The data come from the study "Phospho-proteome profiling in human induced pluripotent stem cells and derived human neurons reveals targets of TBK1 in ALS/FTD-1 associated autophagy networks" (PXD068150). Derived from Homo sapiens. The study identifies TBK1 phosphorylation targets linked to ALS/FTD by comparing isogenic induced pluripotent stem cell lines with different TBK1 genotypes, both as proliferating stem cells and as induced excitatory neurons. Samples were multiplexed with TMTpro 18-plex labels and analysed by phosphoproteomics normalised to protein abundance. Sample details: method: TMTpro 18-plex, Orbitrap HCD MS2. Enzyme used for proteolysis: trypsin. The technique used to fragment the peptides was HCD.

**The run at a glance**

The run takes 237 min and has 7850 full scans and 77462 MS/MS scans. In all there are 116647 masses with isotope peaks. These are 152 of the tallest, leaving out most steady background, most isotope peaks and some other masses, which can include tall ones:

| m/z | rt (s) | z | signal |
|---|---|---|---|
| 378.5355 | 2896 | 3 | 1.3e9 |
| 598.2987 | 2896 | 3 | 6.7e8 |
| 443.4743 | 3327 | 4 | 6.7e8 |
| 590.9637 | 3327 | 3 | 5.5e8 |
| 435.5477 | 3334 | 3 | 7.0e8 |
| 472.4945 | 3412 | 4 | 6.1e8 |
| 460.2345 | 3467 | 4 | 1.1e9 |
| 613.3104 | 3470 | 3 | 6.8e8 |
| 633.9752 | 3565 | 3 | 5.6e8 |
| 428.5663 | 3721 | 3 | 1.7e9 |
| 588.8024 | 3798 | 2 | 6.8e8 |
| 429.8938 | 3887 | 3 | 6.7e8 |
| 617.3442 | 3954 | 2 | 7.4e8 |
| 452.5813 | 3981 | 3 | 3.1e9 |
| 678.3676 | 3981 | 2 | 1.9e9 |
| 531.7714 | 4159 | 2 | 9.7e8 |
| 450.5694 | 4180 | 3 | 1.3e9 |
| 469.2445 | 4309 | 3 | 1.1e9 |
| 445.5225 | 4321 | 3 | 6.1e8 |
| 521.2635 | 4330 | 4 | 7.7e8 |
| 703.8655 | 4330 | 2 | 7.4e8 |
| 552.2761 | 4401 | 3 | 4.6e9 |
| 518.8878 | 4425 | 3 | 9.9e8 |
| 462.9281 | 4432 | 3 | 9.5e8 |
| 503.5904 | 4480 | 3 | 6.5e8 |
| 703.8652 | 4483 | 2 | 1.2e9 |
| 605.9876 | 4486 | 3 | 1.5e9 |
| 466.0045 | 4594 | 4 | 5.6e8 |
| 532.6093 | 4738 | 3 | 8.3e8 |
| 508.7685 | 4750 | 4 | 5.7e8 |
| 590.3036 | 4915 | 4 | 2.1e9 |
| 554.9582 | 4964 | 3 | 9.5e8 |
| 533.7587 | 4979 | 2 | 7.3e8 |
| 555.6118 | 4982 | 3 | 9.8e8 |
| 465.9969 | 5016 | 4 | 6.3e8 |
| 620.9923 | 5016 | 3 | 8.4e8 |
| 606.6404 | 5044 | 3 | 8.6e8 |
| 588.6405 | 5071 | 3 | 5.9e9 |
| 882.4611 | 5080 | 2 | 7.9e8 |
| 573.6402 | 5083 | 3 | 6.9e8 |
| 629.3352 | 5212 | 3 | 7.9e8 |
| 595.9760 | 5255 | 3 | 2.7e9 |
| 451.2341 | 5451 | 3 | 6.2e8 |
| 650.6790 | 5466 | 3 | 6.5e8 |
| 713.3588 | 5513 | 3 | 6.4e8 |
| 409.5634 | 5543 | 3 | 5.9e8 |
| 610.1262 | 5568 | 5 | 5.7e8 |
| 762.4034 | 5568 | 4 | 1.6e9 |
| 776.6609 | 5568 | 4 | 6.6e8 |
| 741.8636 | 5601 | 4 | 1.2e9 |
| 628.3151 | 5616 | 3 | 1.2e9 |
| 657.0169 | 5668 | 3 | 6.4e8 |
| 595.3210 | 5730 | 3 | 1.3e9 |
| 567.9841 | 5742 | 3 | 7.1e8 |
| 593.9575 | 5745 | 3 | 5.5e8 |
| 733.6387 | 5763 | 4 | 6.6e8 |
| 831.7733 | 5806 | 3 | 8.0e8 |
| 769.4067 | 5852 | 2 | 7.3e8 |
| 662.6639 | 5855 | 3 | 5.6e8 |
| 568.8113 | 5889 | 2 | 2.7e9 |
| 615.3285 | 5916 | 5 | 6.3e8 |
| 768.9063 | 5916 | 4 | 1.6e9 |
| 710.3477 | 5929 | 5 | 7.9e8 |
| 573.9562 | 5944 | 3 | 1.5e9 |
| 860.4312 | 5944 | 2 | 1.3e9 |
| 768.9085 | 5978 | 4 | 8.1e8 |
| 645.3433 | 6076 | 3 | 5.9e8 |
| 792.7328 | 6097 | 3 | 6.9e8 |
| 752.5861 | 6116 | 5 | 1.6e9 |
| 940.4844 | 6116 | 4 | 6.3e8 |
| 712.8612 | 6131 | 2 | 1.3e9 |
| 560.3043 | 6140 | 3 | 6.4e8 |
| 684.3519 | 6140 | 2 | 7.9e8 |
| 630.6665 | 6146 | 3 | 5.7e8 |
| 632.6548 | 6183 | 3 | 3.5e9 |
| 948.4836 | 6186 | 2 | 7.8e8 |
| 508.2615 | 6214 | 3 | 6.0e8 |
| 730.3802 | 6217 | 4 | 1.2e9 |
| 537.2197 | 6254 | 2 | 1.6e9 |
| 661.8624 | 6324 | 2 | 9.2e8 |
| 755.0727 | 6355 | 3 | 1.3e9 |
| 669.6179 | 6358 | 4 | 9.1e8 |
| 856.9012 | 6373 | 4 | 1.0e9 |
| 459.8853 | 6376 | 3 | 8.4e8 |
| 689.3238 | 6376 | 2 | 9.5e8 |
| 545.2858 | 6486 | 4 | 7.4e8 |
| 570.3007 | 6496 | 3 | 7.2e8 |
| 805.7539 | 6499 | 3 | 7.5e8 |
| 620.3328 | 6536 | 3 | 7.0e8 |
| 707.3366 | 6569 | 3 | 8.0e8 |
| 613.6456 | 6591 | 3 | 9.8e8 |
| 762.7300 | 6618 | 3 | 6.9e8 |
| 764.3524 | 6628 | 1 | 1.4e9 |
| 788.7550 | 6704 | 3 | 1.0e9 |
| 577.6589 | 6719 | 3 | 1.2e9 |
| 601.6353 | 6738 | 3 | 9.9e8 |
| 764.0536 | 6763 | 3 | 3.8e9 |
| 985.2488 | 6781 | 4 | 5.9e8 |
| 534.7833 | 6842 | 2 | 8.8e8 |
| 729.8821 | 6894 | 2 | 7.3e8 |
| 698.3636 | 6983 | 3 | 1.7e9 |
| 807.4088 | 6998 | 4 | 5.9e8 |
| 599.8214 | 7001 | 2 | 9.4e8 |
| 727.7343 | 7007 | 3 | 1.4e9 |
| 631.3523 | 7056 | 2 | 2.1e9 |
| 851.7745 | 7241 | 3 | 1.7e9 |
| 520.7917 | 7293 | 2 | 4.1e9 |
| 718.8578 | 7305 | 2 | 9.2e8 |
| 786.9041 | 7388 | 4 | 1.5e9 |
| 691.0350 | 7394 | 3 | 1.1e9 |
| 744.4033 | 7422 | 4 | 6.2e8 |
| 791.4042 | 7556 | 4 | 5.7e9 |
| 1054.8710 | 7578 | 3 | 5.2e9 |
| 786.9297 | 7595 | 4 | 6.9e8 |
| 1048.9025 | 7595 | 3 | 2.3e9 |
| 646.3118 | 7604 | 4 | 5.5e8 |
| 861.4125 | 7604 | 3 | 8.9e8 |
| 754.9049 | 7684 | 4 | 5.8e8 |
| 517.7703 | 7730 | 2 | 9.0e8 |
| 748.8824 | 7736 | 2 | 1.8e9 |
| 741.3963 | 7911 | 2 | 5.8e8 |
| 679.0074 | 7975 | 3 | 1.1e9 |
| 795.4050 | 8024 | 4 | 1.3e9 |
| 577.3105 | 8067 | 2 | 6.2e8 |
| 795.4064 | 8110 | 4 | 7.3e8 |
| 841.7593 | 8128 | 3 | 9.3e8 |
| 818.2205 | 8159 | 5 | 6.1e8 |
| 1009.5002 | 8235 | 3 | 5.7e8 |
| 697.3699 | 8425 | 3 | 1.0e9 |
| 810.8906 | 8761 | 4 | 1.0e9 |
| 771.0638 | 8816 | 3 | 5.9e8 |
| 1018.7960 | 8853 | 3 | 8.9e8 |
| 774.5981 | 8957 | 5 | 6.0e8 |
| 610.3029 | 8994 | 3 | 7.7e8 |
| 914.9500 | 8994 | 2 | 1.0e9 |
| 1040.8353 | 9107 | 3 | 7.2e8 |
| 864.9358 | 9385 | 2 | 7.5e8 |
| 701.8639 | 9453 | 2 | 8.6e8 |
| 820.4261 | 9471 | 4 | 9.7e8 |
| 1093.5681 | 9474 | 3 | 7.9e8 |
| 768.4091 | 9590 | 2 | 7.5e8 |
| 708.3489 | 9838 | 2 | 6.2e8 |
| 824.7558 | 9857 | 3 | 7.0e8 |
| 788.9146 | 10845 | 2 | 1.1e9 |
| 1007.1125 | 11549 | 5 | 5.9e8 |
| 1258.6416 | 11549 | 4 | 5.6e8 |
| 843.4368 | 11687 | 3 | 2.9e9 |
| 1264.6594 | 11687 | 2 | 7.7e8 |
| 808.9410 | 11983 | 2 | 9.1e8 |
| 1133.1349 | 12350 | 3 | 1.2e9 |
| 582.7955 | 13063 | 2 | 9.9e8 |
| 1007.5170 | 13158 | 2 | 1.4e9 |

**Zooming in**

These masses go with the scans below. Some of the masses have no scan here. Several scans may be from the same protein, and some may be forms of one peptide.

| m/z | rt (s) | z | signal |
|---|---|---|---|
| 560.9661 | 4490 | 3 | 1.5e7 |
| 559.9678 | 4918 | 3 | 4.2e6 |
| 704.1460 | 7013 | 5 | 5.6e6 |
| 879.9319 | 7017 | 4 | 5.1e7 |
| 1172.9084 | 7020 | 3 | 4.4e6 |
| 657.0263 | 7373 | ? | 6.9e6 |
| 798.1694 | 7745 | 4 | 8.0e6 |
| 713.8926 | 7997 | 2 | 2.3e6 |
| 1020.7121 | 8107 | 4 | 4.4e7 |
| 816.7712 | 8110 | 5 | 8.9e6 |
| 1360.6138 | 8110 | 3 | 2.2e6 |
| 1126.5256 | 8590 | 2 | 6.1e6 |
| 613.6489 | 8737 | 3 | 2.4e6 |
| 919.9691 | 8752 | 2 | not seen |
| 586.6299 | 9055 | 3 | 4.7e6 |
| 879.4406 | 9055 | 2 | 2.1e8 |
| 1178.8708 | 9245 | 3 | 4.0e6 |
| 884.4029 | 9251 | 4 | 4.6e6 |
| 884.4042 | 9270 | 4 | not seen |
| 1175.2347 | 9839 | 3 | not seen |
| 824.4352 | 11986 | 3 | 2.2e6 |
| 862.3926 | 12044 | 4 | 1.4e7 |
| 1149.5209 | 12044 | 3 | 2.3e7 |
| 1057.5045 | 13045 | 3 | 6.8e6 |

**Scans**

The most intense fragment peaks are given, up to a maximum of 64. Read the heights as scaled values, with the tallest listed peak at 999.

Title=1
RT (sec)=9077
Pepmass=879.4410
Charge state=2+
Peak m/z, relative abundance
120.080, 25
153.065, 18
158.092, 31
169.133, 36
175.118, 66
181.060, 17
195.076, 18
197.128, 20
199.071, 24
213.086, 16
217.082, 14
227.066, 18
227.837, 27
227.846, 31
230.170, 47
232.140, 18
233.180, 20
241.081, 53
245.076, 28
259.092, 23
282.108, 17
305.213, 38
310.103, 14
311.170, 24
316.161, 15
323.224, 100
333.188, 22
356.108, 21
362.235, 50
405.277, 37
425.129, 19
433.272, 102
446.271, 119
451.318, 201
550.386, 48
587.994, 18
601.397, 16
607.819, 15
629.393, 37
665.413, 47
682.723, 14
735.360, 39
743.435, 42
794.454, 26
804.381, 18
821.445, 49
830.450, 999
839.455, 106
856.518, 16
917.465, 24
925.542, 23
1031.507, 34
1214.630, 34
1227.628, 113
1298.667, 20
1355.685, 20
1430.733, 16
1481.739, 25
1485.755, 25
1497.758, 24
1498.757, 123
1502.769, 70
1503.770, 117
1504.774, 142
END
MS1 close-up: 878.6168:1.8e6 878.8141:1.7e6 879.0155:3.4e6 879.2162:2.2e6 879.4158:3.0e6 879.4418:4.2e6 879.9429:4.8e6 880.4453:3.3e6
Sequence: [TMTpro]-GAPVNIS[Phospho]SSDLTGR
Assignment confidence: probable
Protein: Casein kinase I isoform delta (CSNK1D, P48730)
Identified fragments: y(1)-NH3 (158.092), int(PV-CO) (169.133), y(1) (175.118), int(PV) (197.128), y(2) (232.140), tag ion (305.213), int(PVN) (311.170), y(3)-NH3 (316.161), y(3) (333.188), b(1) (362.235), a(2) (405.277), b(2) (433.272), y(4) (446.271), a(4) (601.397), b(4) (629.393), y(7) (735.360), b(5) (743.435), y(8)-H3PO4 (804.381), precursor-H3PO4(2+) (830.450), b(6) (856.518), y(9)-H3PO4 (917.465), b(7)-H3PO4 (925.542), y(10)-H3PO4 (1031.507), b(10)-H3PO4 (1214.630), y(12)-H3PO4 (1227.628), y(13)-H3PO4 (1298.667)

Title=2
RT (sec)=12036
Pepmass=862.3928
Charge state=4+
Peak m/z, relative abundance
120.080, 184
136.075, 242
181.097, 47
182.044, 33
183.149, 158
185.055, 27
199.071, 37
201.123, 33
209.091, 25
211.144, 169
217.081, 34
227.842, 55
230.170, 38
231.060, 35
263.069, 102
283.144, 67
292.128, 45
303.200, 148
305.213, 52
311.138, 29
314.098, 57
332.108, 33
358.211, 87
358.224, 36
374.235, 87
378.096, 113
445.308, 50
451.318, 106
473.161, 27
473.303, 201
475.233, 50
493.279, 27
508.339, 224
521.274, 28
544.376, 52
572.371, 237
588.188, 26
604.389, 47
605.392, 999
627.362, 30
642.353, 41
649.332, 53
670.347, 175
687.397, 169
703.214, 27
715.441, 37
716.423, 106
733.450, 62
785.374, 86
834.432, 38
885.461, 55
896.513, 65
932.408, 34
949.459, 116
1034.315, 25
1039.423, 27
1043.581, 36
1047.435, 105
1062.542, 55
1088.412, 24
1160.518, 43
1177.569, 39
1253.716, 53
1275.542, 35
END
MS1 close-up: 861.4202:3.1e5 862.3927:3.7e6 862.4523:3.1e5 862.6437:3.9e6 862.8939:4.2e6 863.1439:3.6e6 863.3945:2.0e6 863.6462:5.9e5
Sequence: [TMTpro]-S[Phospho]VVDM[Oxidation]DLDDTDDGDDNAPLFYQPGK[TMTpro]
Assignment confidence: secure
Protein: E3 ubiquitin-protein ligase UBR5 (UBR5, O95071)
Identified fragments: imm F (120.080), imm Y (136.075), int(PL-CO) (183.149), int(DT-H2O) (199.071), int(PL) (211.144), int(DT) (217.081), int(DD) (231.060), int(DM[Oxidation]) (263.069), int(FY-CO) (283.144), int(YQ) (292.128), y(3)(2+) (303.200), tag ion (305.213), int(FY) (311.138), int(DDT-H2O) (314.098), int(DDT) (332.108), int(PLF) (358.211), int(DM[Oxidation]D) (378.096), y(1) (451.318), b(2)-H3PO4 (473.303), y(2) (508.339), int(PLFY) (521.274), b(3)-H3PO4 (572.371), y(3) (605.392), y(8)(2+) (627.362), a(3) (642.353), int(PLFYQ) (649.332), b(3) (670.347), b(4)-H3PO4 (687.397), y(4)-H2O (715.441), y(4)-NH3 (716.423), y(4) (733.450), b(4) (785.374), b(5)-H3PO4 (834.432), y(5) (896.513), b(5) (932.408), b(6)-H3PO4 (949.459), y(6) (1043.581), b(6) (1047.435), b(7)-H3PO4 (1062.542), b(7) (1160.518), b(8)-H3PO4 (1177.569), y(8) (1253.716), b(8) (1275.542)

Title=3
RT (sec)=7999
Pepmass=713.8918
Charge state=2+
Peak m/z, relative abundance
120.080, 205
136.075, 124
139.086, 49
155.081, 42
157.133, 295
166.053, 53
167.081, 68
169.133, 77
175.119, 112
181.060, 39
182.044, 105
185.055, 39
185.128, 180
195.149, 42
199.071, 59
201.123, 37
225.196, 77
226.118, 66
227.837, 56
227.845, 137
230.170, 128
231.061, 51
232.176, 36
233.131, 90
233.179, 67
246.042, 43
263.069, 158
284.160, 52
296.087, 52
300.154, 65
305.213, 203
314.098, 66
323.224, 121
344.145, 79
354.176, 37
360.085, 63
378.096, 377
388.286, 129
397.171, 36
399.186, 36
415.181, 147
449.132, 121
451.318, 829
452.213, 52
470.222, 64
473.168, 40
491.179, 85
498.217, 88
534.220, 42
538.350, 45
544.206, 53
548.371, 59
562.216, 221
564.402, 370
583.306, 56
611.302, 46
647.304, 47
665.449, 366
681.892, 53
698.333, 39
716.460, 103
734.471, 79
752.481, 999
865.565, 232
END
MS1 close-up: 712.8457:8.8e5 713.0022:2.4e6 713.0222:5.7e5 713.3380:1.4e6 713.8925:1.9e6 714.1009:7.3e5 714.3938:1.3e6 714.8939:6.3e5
Sequence: ALDDM[Oxidation]ISTLK[TMTpro]
Assignment confidence: secure
Protein: T-complex protein 1 subunit gamma (CCT3, P49368)
Identified fragments: a(2) (157.133), b(2) (185.128), int(IS) (201.123), int(DD) (231.061), int(DM[Oxidation]) (263.069), b(3) (300.154), tag ion (305.213), int(LDD) (344.145), int(DDM[Oxidation]) (378.096), b(4)-H2O (397.171), b(4) (415.181), y(1) (451.318), int(LDDM[Oxidation]) (491.179), b(5)-CH4SO (498.217), a(5) (534.220), b(5)-H2O (544.206), b(5) (562.216), y(2) (564.402), b(6)-CH4SO (611.302), y(3) (665.449), precursor-CH4SO(2+) (681.892), b(7)-CH4SO (698.333), y(4)-H2O (734.471), y(4) (752.481), y(5) (865.565)

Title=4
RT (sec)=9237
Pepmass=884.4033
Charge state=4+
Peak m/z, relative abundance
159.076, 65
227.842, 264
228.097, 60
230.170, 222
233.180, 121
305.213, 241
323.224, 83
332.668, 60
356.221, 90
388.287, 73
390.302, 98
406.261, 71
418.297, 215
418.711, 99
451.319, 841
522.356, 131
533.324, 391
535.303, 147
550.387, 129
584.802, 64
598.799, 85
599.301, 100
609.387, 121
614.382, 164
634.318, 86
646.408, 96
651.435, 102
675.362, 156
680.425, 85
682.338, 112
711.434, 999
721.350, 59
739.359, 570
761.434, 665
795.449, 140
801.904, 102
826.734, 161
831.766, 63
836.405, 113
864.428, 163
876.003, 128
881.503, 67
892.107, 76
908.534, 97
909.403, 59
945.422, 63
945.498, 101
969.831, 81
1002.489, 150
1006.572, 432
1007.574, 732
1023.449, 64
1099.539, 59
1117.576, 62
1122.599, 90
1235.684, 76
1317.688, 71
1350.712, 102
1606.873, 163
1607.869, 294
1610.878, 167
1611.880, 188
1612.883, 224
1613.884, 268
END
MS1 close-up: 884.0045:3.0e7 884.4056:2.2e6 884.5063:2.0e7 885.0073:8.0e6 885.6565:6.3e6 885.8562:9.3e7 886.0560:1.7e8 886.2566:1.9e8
Sequence: [TMTpro]-TEM[Oxidation]GPPPS[Phospho]PASTC[Carbamidomethyl]SDASSIASSASM[Oxidation]PYK[TMTpro]
Assignment confidence: probable
Protein: E3 ubiquitin-protein ligase UBR5 (UBR5, O95071)
Identified fragments: tag ion (305.213), y(3)(2+) (356.221), b(1) (406.261), y(1) (451.319), b(2) (535.303), y(2) (614.382), b(4)-CH4SO (675.362), b(3) (682.338), y(3) (711.434), b(4)-H2O (721.350), b(4) (739.359), y(13)-NH3(2+) (801.904), b(5) (836.405), y(5)-CH4SO (881.503), y(5) (945.498), b(8)-H3PO4 (1099.539)

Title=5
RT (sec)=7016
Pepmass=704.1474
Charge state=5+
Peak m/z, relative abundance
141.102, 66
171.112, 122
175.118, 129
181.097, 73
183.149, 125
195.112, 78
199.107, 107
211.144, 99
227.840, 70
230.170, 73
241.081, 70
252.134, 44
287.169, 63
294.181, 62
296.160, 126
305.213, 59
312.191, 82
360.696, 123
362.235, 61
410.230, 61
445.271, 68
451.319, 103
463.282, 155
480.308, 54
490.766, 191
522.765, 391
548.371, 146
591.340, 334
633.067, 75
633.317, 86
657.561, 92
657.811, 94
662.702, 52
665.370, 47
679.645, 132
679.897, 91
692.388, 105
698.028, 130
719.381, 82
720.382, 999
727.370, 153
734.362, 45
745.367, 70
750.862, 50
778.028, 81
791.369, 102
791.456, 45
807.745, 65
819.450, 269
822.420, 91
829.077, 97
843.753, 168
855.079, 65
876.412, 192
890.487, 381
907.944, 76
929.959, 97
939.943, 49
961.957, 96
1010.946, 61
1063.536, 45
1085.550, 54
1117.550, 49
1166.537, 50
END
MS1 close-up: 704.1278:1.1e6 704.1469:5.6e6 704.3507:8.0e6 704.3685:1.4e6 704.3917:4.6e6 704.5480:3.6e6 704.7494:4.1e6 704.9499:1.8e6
Sequence: [TMTpro]-GTQEVAPPTPLTPTSHTANTS[Phospho]PRPVSGM[Oxidation]ER
Assignment confidence: favoured
Protein: Casein kinase I isoform delta (CSNK1D, P48730), if the peptide is right
Identified fragments: int(VA) (171.112), y(1) (175.118), int(PT-H2O) (181.097), int(PL-CO) (183.149), int(PP) (195.112), int(PT) (199.107), int(PL) (211.144), int(TPL-H2O) (294.181), int(PPT) (296.160), tag ion (305.213), int(TPL) (312.191), b(1) (362.235), b(2)-H2O (445.271), b(2) (463.282), y(9)-CH4SO(2+) (490.766), y(9)(2+) (522.765), b(3) (591.340), a(4) (692.388), b(4) (720.382), y(7)-CH4SO (727.370), y(14)-H3PO4(2+) (750.862), y(21)(3+) (778.028), y(7) (791.369), a(5) (791.456), b(5) (819.450), y(24)(3+) (876.412), b(6) (890.487), y(18)-H3PO4(2+) (961.957), y(18)(2+) (1010.946), y(21)-H3PO4(2+) (1117.550), y(21)(2+) (1166.537)

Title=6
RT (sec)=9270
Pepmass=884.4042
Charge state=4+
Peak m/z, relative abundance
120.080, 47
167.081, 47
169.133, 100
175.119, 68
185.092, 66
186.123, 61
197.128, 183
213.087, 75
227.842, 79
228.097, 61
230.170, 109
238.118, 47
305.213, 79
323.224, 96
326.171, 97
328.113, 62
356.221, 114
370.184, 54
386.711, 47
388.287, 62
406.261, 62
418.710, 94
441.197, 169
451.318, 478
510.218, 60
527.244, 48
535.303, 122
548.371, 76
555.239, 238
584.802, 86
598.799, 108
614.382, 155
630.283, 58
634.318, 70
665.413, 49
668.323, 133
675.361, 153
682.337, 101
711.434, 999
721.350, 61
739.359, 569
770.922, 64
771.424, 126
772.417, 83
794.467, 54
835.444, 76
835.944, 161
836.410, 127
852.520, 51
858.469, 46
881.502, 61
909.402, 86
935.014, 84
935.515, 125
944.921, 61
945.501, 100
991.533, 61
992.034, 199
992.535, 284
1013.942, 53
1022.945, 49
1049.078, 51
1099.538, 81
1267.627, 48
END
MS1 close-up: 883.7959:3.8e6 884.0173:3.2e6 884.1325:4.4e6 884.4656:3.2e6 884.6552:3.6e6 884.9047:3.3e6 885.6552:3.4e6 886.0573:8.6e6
Same precursor as scan 4. The peaks in common include scan 4's b(3), b(4), b(5), y(1), y(2), y(3), y(3)(2+) and y(5).
Sequence: [TMTpro]-TEM[Oxidation]GPPPS[Phospho]PASTC[Carbamidomethyl]SDASSIASSASM[Oxidation]PYK[TMTpro]
Assignment confidence: probable
Protein: E3 ubiquitin-protein ligase UBR5 (UBR5, O95071)
Identified fragments: tag ion (305.213), y(3)(2+) (356.221), b(1) (406.261), y(1) (451.318), b(2) (535.303), y(2) (614.382), b(4)-CH4SO (675.361), b(3) (682.337), y(3) (711.434), b(4)-H2O (721.350), b(4) (739.359), b(5)-CH4SO (772.417), y(4)-CH4SO (794.467), b(5) (836.410), y(4) (858.469), y(5)-CH4SO (881.502), y(5) (945.501), b(8)-H3PO4 (1099.538), b(10)-H3PO4 (1267.627)

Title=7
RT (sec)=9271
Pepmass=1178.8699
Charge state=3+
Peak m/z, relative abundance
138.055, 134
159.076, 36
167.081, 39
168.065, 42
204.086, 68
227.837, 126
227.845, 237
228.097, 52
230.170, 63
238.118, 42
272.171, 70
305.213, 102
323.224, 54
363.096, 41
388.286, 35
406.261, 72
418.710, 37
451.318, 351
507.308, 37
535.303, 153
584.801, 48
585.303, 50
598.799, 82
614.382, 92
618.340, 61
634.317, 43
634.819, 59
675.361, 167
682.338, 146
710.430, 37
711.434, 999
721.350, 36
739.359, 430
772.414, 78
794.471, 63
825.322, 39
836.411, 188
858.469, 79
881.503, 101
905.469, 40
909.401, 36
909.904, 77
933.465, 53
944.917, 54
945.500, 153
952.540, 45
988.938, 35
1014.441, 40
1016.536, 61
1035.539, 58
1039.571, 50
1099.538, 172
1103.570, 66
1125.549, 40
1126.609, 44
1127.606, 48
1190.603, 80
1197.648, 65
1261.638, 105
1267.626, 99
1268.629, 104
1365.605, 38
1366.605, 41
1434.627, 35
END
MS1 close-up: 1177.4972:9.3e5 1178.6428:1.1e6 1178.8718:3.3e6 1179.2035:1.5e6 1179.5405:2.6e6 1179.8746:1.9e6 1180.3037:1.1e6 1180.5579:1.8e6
Same neutral mass as scan 6, at another charge and at about the same time. The peaks in common include that scan's b(3), b(4), b(5), y(1), y(2), y(3), y(4) and y(5).
Sequence: [TMTpro]-TEM[Oxidation]GPPPS[Phospho]PASTC[Carbamidomethyl]SDASSIASSASM[Oxidation]PYK[TMTpro]
Assignment confidence: secure
Protein: E3 ubiquitin-protein ligase UBR5 (UBR5, O95071)
Identified fragments: int(AS) (159.076), tag ion (305.213), int(C[Carbamidomethyl]SD) (363.096), b(1) (406.261), y(1) (451.318), a(2) (507.308), b(2) (535.303), y(2) (614.382), b(3)-CH4SO (618.340), b(4)-CH4SO (675.361), b(3) (682.338), y(3) (711.434), b(4)-H2O (721.350), b(4) (739.359), b(5)-CH4SO (772.414), y(4)-CH4SO (794.471), b(5) (836.411), y(4) (858.469), y(5)-CH4SO (881.503), a(6) (905.469), b(6) (933.465), y(5) (945.500), y(6)-CH4SO (952.540), y(6) (1016.536), y(7)-CH4SO (1039.571), b(8)-H3PO4 (1099.538), y(7) (1103.570), y(8)-CH4SO (1126.609), y(8)-CH4SO 13C (1127.606), y(8) (1190.603), y(9)-CH4SO (1197.648), y(9) (1261.638), b(10)-H3PO4 (1267.626), b(10)-H3PO4 13C (1268.629), b(10) (1365.605), b(10) 13C (1366.605), b(11)-H2O (1434.627)

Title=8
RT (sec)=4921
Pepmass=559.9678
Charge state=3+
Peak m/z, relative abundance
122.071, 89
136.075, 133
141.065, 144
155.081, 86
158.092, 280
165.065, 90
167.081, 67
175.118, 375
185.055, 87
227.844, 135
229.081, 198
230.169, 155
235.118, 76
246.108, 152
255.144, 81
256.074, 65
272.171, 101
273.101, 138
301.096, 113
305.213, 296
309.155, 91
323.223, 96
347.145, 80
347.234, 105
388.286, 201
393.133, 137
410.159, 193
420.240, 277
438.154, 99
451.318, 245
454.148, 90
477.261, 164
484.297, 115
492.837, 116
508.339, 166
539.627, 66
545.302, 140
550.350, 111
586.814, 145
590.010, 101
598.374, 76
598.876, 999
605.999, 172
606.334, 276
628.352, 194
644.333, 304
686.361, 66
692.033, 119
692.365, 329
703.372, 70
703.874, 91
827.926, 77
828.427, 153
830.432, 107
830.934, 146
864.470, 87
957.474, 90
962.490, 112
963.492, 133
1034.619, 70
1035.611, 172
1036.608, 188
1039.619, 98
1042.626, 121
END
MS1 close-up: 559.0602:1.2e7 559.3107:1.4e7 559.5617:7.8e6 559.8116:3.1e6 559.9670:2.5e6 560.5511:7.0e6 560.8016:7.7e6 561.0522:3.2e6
Sequence: no peptide assigned

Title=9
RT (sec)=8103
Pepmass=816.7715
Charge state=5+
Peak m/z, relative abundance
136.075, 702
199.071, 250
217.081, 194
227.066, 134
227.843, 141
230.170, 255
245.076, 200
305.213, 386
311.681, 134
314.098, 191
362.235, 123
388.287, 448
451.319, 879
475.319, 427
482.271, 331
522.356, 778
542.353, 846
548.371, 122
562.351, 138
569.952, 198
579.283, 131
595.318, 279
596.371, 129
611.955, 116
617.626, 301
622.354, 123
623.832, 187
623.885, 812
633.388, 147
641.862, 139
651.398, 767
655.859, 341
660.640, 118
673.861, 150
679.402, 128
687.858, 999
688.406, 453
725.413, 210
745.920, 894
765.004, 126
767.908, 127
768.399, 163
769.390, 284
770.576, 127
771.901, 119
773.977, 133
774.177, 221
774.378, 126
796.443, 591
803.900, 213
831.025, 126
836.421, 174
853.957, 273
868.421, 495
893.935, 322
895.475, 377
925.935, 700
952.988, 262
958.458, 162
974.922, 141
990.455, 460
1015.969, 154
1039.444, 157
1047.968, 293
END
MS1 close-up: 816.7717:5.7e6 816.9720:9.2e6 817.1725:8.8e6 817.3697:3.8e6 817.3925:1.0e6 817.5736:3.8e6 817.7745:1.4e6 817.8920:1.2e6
Sequence: [TMTpro]-GLM[Oxidation]AGGRPEGQYS[Phospho]EDEDT[Phospho]DTDEYK[TMTpro]EAK[TMTpro]
Assignment confidence: probable
Runners-up: [TMTpro]-GLM[Oxidation]AGGRPEGQYS[Phospho]EDEDTDT[Phospho]DEYK[TMTpro]EAK[TMTpro], outside chance
The doubt is over which residue is modified.
Protein: Chaperone Ric-8A (RIC8A, Q9NPQ8)
Identified fragments for the leading candidate: imm Y (136.075), int(DT-H2O) (199.071), int(DT) (217.081), int(ED-H2O) (227.066), int(ED) (245.076), tag ion (305.213), b(1) (362.235), y(1) (451.319), b(2) (475.319), b(7)(2+) (482.271), y(2) (522.356), y(4)(2+) (542.353), int(K[TMTpro]E) (562.351), b(9)(2+) (595.318), int(YK[TMTpro]) (596.371), b(3) (622.354), b(10)(2+) (623.832), y(5)(2+) (623.885), y(3)-H2O (633.388), y(3) (651.398), y(6)-H2O(2+) (679.402), b(11)(2+) (687.858), y(6)(2+) (688.406), int(EYK[TMTpro]) (725.413), y(7)(2+) (745.920), b(12)(2+) (769.390), y(8)(2+) (796.443), b(13)-H3PO4(2+) (803.900), y(9)(2+) (853.957), b(14)-H3PO4(2+) (868.421), y(10)-H3PO4(2+) (895.475), b(15)-H3PO4(2+) (925.935), y(11)-H3PO4(2+) (952.988), b(15)(2+) (974.922), b(16)-H3PO4(2+) (990.455), b(16)(2+) (1039.444), b(17)-H3PO4(2+) (1047.968)

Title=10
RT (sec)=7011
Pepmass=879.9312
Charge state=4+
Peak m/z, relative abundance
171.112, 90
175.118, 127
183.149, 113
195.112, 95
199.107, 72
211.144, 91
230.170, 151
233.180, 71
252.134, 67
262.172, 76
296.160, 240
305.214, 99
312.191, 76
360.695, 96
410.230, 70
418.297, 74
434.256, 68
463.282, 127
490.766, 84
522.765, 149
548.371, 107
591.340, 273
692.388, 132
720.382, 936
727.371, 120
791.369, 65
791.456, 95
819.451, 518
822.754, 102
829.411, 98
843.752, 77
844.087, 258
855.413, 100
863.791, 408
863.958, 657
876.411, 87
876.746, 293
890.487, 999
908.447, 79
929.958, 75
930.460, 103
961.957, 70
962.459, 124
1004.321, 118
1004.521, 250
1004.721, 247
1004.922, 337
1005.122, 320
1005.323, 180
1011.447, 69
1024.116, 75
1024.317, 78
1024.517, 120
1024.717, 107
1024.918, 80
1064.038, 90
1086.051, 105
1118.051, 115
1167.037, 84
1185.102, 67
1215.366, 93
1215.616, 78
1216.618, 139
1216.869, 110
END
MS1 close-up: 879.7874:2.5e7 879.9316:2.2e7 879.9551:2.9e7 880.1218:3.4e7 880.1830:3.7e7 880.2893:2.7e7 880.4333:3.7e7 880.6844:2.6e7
Sequence: [TMTpro]-GTQEVAPPTPLTPTSHTANTS[Phospho]PRPVSGM[Oxidation]ER
Assignment confidence: uncertain
Runners-up: [TMTpro]-GTQEVAPPTPLTPTS[Phospho]HTANTSPRPVSGM[Oxidation]ER, outside chance; [TMTpro]-GTQEVAPPT[Phospho]PLTPTSHTANTSPRPVSGM[Oxidation]ER, outside chance; [TMTpro]-GTQEVAPPTPLTPT[Phospho]SHTANTSPRPVSGM[Oxidation]ER, outside chance
The doubt is over which residue is modified.
Protein: Casein kinase I isoform delta (CSNK1D, P48730), if the peptide is right
Identified fragments for the leading candidate: y(1) (175.118), int(PPT) (296.160), tag ion (305.214), int(TPL) (312.191), b(2) (463.282), y(9)-CH4SO(2+) (490.766), y(9)(2+) (522.765), b(3) (591.340), a(4) (692.388), b(4) (720.382), y(7)-CH4SO (727.371), y(7) (791.369), a(5) (791.456), b(5) (819.451), y(24)(3+) (876.411), b(6) (890.487), y(18)-H3PO4(2+) (961.957), y(18)-H3PO4(2+) 13C (962.459)

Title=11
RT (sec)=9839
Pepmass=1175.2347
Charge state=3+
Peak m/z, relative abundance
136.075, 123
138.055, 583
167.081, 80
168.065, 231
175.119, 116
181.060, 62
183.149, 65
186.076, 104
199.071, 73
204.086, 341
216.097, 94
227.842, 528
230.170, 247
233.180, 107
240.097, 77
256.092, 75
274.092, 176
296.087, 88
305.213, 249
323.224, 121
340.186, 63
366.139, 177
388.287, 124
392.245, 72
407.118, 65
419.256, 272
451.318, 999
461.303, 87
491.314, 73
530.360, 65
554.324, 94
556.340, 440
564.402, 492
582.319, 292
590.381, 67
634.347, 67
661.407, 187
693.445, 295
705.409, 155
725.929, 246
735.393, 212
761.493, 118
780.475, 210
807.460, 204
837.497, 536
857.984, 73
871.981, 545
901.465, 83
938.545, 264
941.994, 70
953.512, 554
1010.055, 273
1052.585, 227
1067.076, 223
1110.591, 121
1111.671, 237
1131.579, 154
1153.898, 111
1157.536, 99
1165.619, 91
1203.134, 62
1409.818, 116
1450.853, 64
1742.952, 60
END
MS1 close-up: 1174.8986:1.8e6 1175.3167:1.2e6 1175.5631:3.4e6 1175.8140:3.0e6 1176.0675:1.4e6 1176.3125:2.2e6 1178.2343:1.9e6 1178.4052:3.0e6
Sequence: [TMTpro]-SVVDM[Oxidation]DLDDTDDGDDNAPLFYQPGK[TMTpro]R at M+1
Assignment confidence: favoured
Protein: E3 ubiquitin-protein ligase UBR5 (UBR5, O95071), if the peptide is right
Identified fragments: imm Y (136.075), y(1) (175.119), tag ion (305.213), b(1) (392.245), b(2) (491.314), b(3) (590.381), b(4) (705.409), y(4) (761.493), b(8)-CH4SO (1131.579), y(9) (1409.818)

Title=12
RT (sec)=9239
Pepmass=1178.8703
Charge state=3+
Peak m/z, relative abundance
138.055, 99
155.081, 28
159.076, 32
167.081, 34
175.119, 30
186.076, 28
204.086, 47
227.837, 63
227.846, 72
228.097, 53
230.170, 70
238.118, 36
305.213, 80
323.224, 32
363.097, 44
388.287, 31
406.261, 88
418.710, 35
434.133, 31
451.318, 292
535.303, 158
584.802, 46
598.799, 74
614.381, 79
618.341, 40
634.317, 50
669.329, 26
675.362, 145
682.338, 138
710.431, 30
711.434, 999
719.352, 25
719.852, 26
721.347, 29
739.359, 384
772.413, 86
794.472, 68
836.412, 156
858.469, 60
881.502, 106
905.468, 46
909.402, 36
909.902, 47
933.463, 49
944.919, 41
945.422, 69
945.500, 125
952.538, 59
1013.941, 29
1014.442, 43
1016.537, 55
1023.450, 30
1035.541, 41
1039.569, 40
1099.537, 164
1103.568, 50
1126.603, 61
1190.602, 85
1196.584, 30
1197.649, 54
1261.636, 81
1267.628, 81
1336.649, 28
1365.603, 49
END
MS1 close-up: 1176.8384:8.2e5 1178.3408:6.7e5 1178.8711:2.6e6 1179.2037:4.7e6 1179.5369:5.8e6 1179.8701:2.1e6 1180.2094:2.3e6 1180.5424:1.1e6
The same precursor as scan 7. Shared peaks include that scan's y(2), y(3), y(4), y(5), y(6), y(7), y(8) and y(9).
Sequence: [TMTpro]-TEM[Oxidation]GPPPS[Phospho]PASTC[Carbamidomethyl]SDASSIASSASM[Oxidation]PYK[TMTpro]
Assignment confidence: secure
Protein: E3 ubiquitin-protein ligase UBR5 (UBR5, O95071)
Identified fragments: int(GP) (155.081), int(AS) (159.076), tag ion (305.213), int(C[Carbamidomethyl]SD) (363.097), b(1) (406.261), int(C[Carbamidomethyl]SDA) (434.133), y(1) (451.318), b(2) (535.303), y(2) (614.381), b(3)-CH4SO (618.341), b(4)-CH4SO (675.362), b(3) (682.338), y(3) (711.434), b(4)-H2O (721.347), b(4) (739.359), b(5)-CH4SO (772.413), y(4)-CH4SO (794.472), b(5) (836.412), y(4) (858.469), y(5)-CH4SO (881.502), a(6) (905.468), b(6) (933.463), y(5) (945.500), y(6)-CH4SO (952.538), y(6) (1016.537), y(7)-CH4SO (1039.569), b(8)-H3PO4 (1099.537), y(7) (1103.568), y(8)-CH4SO (1126.603), y(8) (1190.602), b(9)-H3PO4 (1196.584), y(9) (1261.636), b(10)-H3PO4 (1267.628), b(10) (1365.603)

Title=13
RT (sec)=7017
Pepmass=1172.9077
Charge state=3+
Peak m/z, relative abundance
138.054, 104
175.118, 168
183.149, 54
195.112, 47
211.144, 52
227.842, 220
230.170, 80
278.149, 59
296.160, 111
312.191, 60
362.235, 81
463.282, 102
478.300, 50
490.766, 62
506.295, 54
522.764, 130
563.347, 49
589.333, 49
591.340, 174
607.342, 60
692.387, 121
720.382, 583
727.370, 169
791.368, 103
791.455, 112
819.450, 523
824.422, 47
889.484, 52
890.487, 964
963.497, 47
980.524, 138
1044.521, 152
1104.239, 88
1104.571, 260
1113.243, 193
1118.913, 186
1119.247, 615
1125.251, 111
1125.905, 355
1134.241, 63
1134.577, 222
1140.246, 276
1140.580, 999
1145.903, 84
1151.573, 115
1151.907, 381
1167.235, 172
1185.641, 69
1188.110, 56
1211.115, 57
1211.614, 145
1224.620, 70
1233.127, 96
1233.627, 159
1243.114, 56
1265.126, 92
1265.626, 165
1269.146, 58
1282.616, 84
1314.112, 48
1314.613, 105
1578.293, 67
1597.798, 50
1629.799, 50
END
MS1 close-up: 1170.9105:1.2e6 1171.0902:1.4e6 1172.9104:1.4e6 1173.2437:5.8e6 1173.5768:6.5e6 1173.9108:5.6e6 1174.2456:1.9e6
Sequence: [TMTpro]-GTQEVAPPTPLTPTSHTANTS[Phospho]PRPVSGM[Oxidation]ER
Assignment confidence: favoured
Protein: Casein kinase I isoform delta (CSNK1D, P48730), if the peptide is right
Identified fragments: y(1) (175.118), int(PPT-H2O) (278.149), int(PPT) (296.160), int(TPL) (312.191), b(1) (362.235), b(2) (463.282), y(9)-CH4SO(2+) (490.766), int(PPTPL) (506.295), y(9)(2+) (522.764), a(3) (563.347), b(3) (591.340), int(PPTPLT) (607.342), a(4) (692.387), b(4) (720.382), y(7)-CH4SO (727.370), y(7) (791.368), a(5) (791.455), b(5) (819.450), b(6) (890.487), y(9)-CH4SO (980.524), y(9) (1044.521), precursor-H3PO4(3+) (1140.246), precursor-H3PO4(3+) 13C (1140.580), precursor-CH4SO(3+) (1151.573), precursor-CH4SO(3+) 13C (1151.907), precursor-NH3(3+) (1167.235), b(9) (1185.641), b(21)-H3PO4(2+) (1188.110), y(24)-H3PO4(2+) (1265.126), y(24)-H3PO4(2+) 13C (1265.626), y(24)(2+) (1314.112), y(24)(2+) 13C (1314.613)

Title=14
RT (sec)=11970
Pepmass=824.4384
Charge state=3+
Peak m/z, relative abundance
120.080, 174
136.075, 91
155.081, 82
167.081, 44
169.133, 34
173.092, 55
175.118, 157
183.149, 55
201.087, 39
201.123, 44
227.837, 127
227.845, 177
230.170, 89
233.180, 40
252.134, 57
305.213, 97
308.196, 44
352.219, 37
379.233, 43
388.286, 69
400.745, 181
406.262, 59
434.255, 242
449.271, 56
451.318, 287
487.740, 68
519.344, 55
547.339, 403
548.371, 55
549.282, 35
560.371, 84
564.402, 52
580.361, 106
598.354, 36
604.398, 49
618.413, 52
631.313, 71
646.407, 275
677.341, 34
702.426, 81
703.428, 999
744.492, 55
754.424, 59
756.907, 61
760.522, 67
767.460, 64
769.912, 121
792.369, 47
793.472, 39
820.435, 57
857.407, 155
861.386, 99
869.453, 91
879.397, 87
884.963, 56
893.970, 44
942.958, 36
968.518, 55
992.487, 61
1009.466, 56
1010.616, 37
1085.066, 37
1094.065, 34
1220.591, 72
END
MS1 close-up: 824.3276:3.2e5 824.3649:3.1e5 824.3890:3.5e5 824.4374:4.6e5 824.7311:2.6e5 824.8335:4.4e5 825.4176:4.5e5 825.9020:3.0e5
Sequence: [TMTpro]-EN[Deamidated]GADSILDLGLVDSSEK[TMTpro]
Assignment confidence: secure
Protein: E3 ubiquitin-protein ligase UBR5 (UBR5, O95071)
Identified fragments: tag ion (305.213), a(1) (406.262), b(1) (434.255), y(1) (451.318), b(2) (549.282), y(2) (580.361), b(4) (677.341), y(4) (754.424), b(5) (792.369), b(6)-H2O (861.386), y(5) (869.453), b(6) (879.397), y(6) (968.518), b(7) (992.487), b(9) (1220.591)

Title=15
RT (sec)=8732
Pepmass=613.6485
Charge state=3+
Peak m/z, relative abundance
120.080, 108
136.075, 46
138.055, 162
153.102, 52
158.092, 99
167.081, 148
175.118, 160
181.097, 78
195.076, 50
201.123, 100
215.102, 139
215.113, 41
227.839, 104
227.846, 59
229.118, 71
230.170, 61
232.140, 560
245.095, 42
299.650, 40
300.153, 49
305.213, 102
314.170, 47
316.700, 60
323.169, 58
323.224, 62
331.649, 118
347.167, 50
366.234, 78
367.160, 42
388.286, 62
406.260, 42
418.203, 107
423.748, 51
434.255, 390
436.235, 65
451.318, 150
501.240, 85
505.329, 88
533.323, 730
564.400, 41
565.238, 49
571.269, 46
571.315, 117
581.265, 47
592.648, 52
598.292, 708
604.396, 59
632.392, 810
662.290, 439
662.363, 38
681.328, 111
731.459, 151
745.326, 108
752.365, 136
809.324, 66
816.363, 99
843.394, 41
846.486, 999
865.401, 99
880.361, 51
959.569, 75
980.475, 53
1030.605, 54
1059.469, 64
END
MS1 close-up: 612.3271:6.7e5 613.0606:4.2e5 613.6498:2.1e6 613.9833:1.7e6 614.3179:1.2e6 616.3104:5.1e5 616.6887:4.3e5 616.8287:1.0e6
Sequence: [TMTpro]-EVVVDLAM[Oxidation]PM[Oxidation]ADGR
Assignment confidence: secure
Protein: Prostacyclin synthase (PTGIS, Q16647)
Identified fragments: y(1)-NH3 (158.092), y(1) (175.118), int(DL-CO) (201.123), int(VD) (215.102), y(2)-NH3 (215.113), int(DL) (229.118), y(2) (232.140), int(M[Oxidation]P) (245.095), y(6)-CH4SO(2+) (299.650), int(DLA) (300.153), tag ion (305.213), int(VVD) (314.170), y(6)(2+) (331.649), y(3) (347.167), a(1) (406.260), y(4) (418.203), b(1) (434.255), y(5)-CH4SO (501.240), a(2) (505.329), b(2) (533.323), y(5) (565.238), y(6)-CH4SO (598.292), a(3) (604.396), b(3) (632.392), y(6) (662.290), b(4) (731.459), y(7)-CH4SO (745.326), y(7) (809.324), y(8)-CH4SO (816.363), b(5) (846.486), y(8) (880.361), b(6) (959.569), b(7) (1030.605)

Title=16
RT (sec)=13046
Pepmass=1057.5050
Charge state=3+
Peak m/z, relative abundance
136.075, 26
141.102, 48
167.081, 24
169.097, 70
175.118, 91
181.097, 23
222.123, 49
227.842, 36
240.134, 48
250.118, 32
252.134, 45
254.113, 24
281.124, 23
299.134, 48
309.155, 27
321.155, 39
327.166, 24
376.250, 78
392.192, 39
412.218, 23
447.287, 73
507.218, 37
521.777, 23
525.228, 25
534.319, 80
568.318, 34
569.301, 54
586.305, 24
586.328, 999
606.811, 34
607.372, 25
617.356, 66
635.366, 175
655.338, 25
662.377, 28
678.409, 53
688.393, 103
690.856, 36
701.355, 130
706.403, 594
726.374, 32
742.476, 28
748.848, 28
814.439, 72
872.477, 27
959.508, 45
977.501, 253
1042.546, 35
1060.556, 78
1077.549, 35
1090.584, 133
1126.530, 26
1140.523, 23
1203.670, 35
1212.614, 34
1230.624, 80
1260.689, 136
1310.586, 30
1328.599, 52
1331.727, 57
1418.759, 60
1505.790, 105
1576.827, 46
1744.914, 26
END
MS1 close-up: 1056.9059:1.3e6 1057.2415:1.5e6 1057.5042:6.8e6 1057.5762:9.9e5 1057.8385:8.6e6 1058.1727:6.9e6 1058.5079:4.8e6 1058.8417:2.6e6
Sequence: [TMTpro]-AASTAPS[Phospho]STST[Phospho]PAASSAGLIYIDPSNLR
Assignment confidence: uncertain
Runners-up: [TMTpro]-AASTAPSS[Phospho]TST[Phospho]PAASSAGLIYIDPSNLR, outside chance; [TMTpro]-AASTAPS[Phospho]STS[Phospho]TPAASSAGLIYIDPSNLR, outside chance; [TMTpro]-AASTAPSS[Phospho]TS[Phospho]TPAASSAGLIYIDPSNLR, outside chance
The doubt is over which residue is modified.
Protein: E3 ubiquitin-protein ligase UBR5 (UBR5, O95071)
Identified fragments for the leading candidate: imm Y (136.075), int(AP-CO) (141.102), int(AP) (169.097), y(1) (175.118), int(PAA) (240.134), int(PSN-H2O) (281.124), int(PSN) (299.134), int(PAAS) (327.166), b(1) (376.250), int(PSNL) (412.218), b(2) (447.287), b(3) (534.319), y(5)-H2O (568.318), y(5)-NH3 (569.301), y(5) (586.328), a(4) (607.372), b(4)-H2O (617.356), b(4) (635.366), a(5) (678.409), b(5)-H2O (688.393), y(6) (701.355), b(5) (706.403), y(7) (814.439), b(7)-H3PO4 (872.477), b(8)-H3PO4 (959.508), y(8) (977.501), b(9)-H3PO4 (1060.556), y(9) (1090.584), b(9)-H2O (1140.523), y(10) (1203.670), y(11) (1260.689), y(25)-NH3(2+) (1310.586), b(11)-H3PO4 (1328.599), y(12) (1331.727), y(13) (1418.759), y(14) (1505.790), y(15) (1576.827), y(17) (1744.914)

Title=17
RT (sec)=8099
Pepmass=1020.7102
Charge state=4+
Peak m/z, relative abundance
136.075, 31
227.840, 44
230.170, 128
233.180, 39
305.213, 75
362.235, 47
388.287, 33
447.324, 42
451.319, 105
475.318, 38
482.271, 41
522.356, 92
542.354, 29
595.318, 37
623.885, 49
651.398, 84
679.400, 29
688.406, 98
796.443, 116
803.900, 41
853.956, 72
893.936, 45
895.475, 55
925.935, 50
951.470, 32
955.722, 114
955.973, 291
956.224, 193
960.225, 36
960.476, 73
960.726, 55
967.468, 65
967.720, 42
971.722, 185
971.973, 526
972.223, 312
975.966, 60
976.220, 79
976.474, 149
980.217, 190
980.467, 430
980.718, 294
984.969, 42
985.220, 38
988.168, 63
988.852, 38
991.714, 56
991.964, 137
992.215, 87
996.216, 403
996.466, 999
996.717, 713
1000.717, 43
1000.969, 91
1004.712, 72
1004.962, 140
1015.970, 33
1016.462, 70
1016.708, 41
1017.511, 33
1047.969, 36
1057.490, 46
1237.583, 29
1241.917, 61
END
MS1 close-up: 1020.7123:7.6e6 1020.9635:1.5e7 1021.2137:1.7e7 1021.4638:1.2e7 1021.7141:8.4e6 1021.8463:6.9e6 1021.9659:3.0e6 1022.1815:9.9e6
Same neutral mass as scan 9, at another charge and at about the same time. Shared peaks include that scan's y(1), y(2), y(3), y(4)(2+), y(5)(2+), y(6)(2+), y(8)(2+) and y(9)(2+).
Sequence: [TMTpro]-GLM[Oxidation]AGGRPEGQYS[Phospho]EDEDT[Phospho]DTDEYK[TMTpro]EAK[TMTpro]
Assignment confidence: probable
Runners-up: [TMTpro]-GLM[Oxidation]AGGRPEGQYS[Phospho]EDEDTDT[Phospho]DEYK[TMTpro]EAK[TMTpro], outside chance
The doubt is over which residue is modified.
Protein: Chaperone Ric-8A (RIC8A, Q9NPQ8)
Identified fragments for the leading candidate: imm Y (136.075), tag ion (305.213), b(1) (362.235), a(2) (447.324), y(1) (451.319), b(2) (475.318), b(7)(2+) (482.271), y(2) (522.356), y(4)(2+) (542.354), b(9)(2+) (595.318), y(5)(2+) (623.885), y(3) (651.398), y(6)-H2O(2+) (679.400), y(6)(2+) (688.406), y(8)(2+) (796.443), b(13)-H3PO4(2+) (803.900), y(9)(2+) (853.956), y(10)-H3PO4(2+) (895.475), b(15)-H3PO4(2+) (925.935), precursor-H3PO4(4+) (996.216), precursor-H3PO4(4+) 13C (996.466), precursor-H3PO4(4+) 13C2 (996.717), precursor-CH4SO(4+) (1004.712), precursor-CH4SO(4+) 13C (1004.962), precursor-NH3(4+) (1016.462), precursor-NH3(4+) 13C (1016.708), y(12)-H3PO4(2+) (1017.511), b(17)-H3PO4(2+) (1047.969), y(12)-H2O(2+) (1057.490)

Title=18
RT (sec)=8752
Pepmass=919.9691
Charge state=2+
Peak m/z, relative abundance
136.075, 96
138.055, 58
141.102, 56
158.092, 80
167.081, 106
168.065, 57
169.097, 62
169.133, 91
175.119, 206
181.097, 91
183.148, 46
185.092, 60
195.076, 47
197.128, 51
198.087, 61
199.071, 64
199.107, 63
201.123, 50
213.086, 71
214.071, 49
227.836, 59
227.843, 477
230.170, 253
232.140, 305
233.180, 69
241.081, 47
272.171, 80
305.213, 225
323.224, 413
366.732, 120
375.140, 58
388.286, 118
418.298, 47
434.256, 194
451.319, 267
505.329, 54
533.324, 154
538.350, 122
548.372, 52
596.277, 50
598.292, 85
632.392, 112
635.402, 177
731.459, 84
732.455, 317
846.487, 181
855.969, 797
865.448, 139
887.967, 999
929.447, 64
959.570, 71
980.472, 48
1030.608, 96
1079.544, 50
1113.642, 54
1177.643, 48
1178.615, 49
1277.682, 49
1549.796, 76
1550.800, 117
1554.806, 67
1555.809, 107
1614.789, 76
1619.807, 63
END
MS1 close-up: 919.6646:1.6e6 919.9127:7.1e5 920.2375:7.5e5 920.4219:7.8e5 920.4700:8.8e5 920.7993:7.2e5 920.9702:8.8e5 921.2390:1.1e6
The same neutral mass as scan 15, in a different charge state and at about the same time. The peaks in common include that scan's b(2), b(3), b(4), b(5), b(6), b(7), y(1) and y(2).
Sequence: [TMTpro]-EVVVDLAM[Oxidation]PM[Oxidation]ADGR
Assignment confidence: secure
Protein: Prostacyclin synthase (PTGIS, Q16647)
Identified fragments: y(1)-NH3 (158.092), y(1) (175.119), y(2) (232.140), tag ion (305.213), b(1) (434.256), a(2) (505.329), b(2) (533.324), y(6)-CH4SO (598.292), b(3) (632.392), b(4) (731.459), b(5) (846.487), precursor-CH4SO(2+) (887.967), y(9)-CH4SO (929.447), b(6) (959.570), b(7) (1030.608), b(8)-CH4SO (1113.642), b(8) (1177.643)

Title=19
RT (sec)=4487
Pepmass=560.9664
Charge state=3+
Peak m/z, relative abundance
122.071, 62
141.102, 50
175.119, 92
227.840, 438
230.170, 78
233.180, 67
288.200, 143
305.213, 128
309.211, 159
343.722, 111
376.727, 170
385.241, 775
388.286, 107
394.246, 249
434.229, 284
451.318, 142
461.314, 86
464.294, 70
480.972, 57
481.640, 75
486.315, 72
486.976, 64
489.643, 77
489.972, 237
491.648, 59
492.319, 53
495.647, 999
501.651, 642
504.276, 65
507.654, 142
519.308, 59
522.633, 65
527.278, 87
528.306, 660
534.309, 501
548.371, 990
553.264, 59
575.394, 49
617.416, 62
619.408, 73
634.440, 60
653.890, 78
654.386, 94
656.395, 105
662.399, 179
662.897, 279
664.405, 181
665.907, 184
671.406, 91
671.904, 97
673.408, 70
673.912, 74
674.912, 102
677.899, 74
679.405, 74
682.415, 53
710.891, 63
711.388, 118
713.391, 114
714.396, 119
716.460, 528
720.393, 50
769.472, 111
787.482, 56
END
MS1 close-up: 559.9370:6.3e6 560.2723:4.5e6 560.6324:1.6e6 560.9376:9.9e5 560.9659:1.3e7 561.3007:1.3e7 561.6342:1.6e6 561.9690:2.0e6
Sequence: [TMTpro]-RRS[Phospho]T[Phospho]PAPK[TMTpro]
Assignment confidence: secure
Protein: E3 ubiquitin-protein ligase UBR5 (UBR5, O95071)
Identified fragments: tag ion (305.213), b(2)(2+) (309.211), b(3)-H3PO4(2+) (343.722), b(4)-H3PO4(2+) (434.229), y(1) (451.318), b(1) (461.314), precursor-H3PO4(3+) (528.306), y(2) (548.371), b(2) (617.416), y(3) (619.408), y(4) (716.460)

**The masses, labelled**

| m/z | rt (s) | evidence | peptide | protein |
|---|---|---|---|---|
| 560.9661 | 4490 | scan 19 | [TMTpro]-RRS[Phospho]T[Phospho]PAPK[TMTpro] | UBR5 |
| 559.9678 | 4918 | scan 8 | not assigned | - |
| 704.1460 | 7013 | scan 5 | [TMTpro]-GTQEVAPPTPLTPTSHTANTS[Phospho]PRPVSGM[Oxidation]ER (uncertain) | CSNK1D, if the peptide is right |
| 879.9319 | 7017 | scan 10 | [TMTpro]-GTQEVAPPTPLTPTSHTANTS[Phospho]PRPVSGM[Oxidation]ER (only a guess) | CSNK1D, if the peptide is right |
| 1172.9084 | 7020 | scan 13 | [TMTpro]-GTQEVAPPTPLTPTSHTANTS[Phospho]PRPVSGM[Oxidation]ER (uncertain) | CSNK1D, if the peptide is right |
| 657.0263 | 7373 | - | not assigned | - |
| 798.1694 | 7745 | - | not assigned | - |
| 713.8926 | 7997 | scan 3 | ALDDM[Oxidation]ISTLK[TMTpro] | CCT3 |
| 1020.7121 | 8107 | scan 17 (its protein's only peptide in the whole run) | [TMTpro]-GLM[Oxidation]AGGRPEGQYS[Phospho]EDEDT[Phospho]DTDEYK[TMTpro]EAK[TMTpro] (site uncertain) | RIC8A (rests on one peptide) |
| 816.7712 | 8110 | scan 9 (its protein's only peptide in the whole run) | [TMTpro]-GLM[Oxidation]AGGRPEGQYS[Phospho]EDEDT[Phospho]DTDEYK[TMTpro]EAK[TMTpro] (site uncertain) | RIC8A (rests on one peptide) |
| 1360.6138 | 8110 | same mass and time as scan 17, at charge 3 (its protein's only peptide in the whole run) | [TMTpro]-GLM[Oxidation]AGGRPEGQYS[Phospho]EDEDT[Phospho]DTDEYK[TMTpro]EAK[TMTpro] (site uncertain) | RIC8A (rests on one peptide) |
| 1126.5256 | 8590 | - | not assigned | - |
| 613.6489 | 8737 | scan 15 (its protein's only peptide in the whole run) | [TMTpro]-EVVVDLAM[Oxidation]PM[Oxidation]ADGR | PTGIS (rests on one peptide) |
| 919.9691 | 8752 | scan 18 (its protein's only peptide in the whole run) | [TMTpro]-EVVVDLAM[Oxidation]PM[Oxidation]ADGR | PTGIS (rests on one peptide) |
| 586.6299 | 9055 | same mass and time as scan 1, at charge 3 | [TMTpro]-GAPVNIS[Phospho]SSDLTGR | CSNK1D |
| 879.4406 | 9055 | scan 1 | [TMTpro]-GAPVNIS[Phospho]SSDLTGR | CSNK1D |
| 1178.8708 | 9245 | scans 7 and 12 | [TMTpro]-TEM[Oxidation]GPPPS[Phospho]PASTC[Carbamidomethyl]SDASSIASSASM[Oxidation]PYK[TMTpro] | UBR5 |
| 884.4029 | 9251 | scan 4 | [TMTpro]-TEM[Oxidation]GPPPS[Phospho]PASTC[Carbamidomethyl]SDASSIASSASM[Oxidation]PYK[TMTpro] | UBR5 |
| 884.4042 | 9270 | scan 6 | [TMTpro]-TEM[Oxidation]GPPPS[Phospho]PASTC[Carbamidomethyl]SDASSIASSASM[Oxidation]PYK[TMTpro] | UBR5 |
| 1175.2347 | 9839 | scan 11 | [TMTpro]-SVVDM[Oxidation]DLDDTDDGDDNAPLFYQPGK[TMTpro]R at M+1 (uncertain) | UBR5, if the peptide is right |
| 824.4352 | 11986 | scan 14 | [TMTpro]-EN[Deamidated]GADSILDLGLVDSSEK[TMTpro] | UBR5 |
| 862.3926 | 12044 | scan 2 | [TMTpro]-S[Phospho]VVDM[Oxidation]DLDDTDDGDDNAPLFYQPGK[TMTpro] | UBR5 |
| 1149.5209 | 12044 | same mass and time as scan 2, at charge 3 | [TMTpro]-S[Phospho]VVDM[Oxidation]DLDDTDDGDDNAPLFYQPGK[TMTpro] | UBR5 |
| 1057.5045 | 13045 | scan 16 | [TMTpro]-AASTAPS[Phospho]STST[Phospho]PAASSAGLIYIDPSNLR (site uncertain) | UBR5 |

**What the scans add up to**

- Scans 2, 4, 6, 7, 12, 14, 16 and 19: 5 peptides of E3 ubiquitin-protein ligase UBR5 (UBR5, O95071). These scans cover residues 605-632, 634-641, 1726-1753, 2455-2472 and 2486-2510 of its 2799 residues. Scan 11 may belong here too.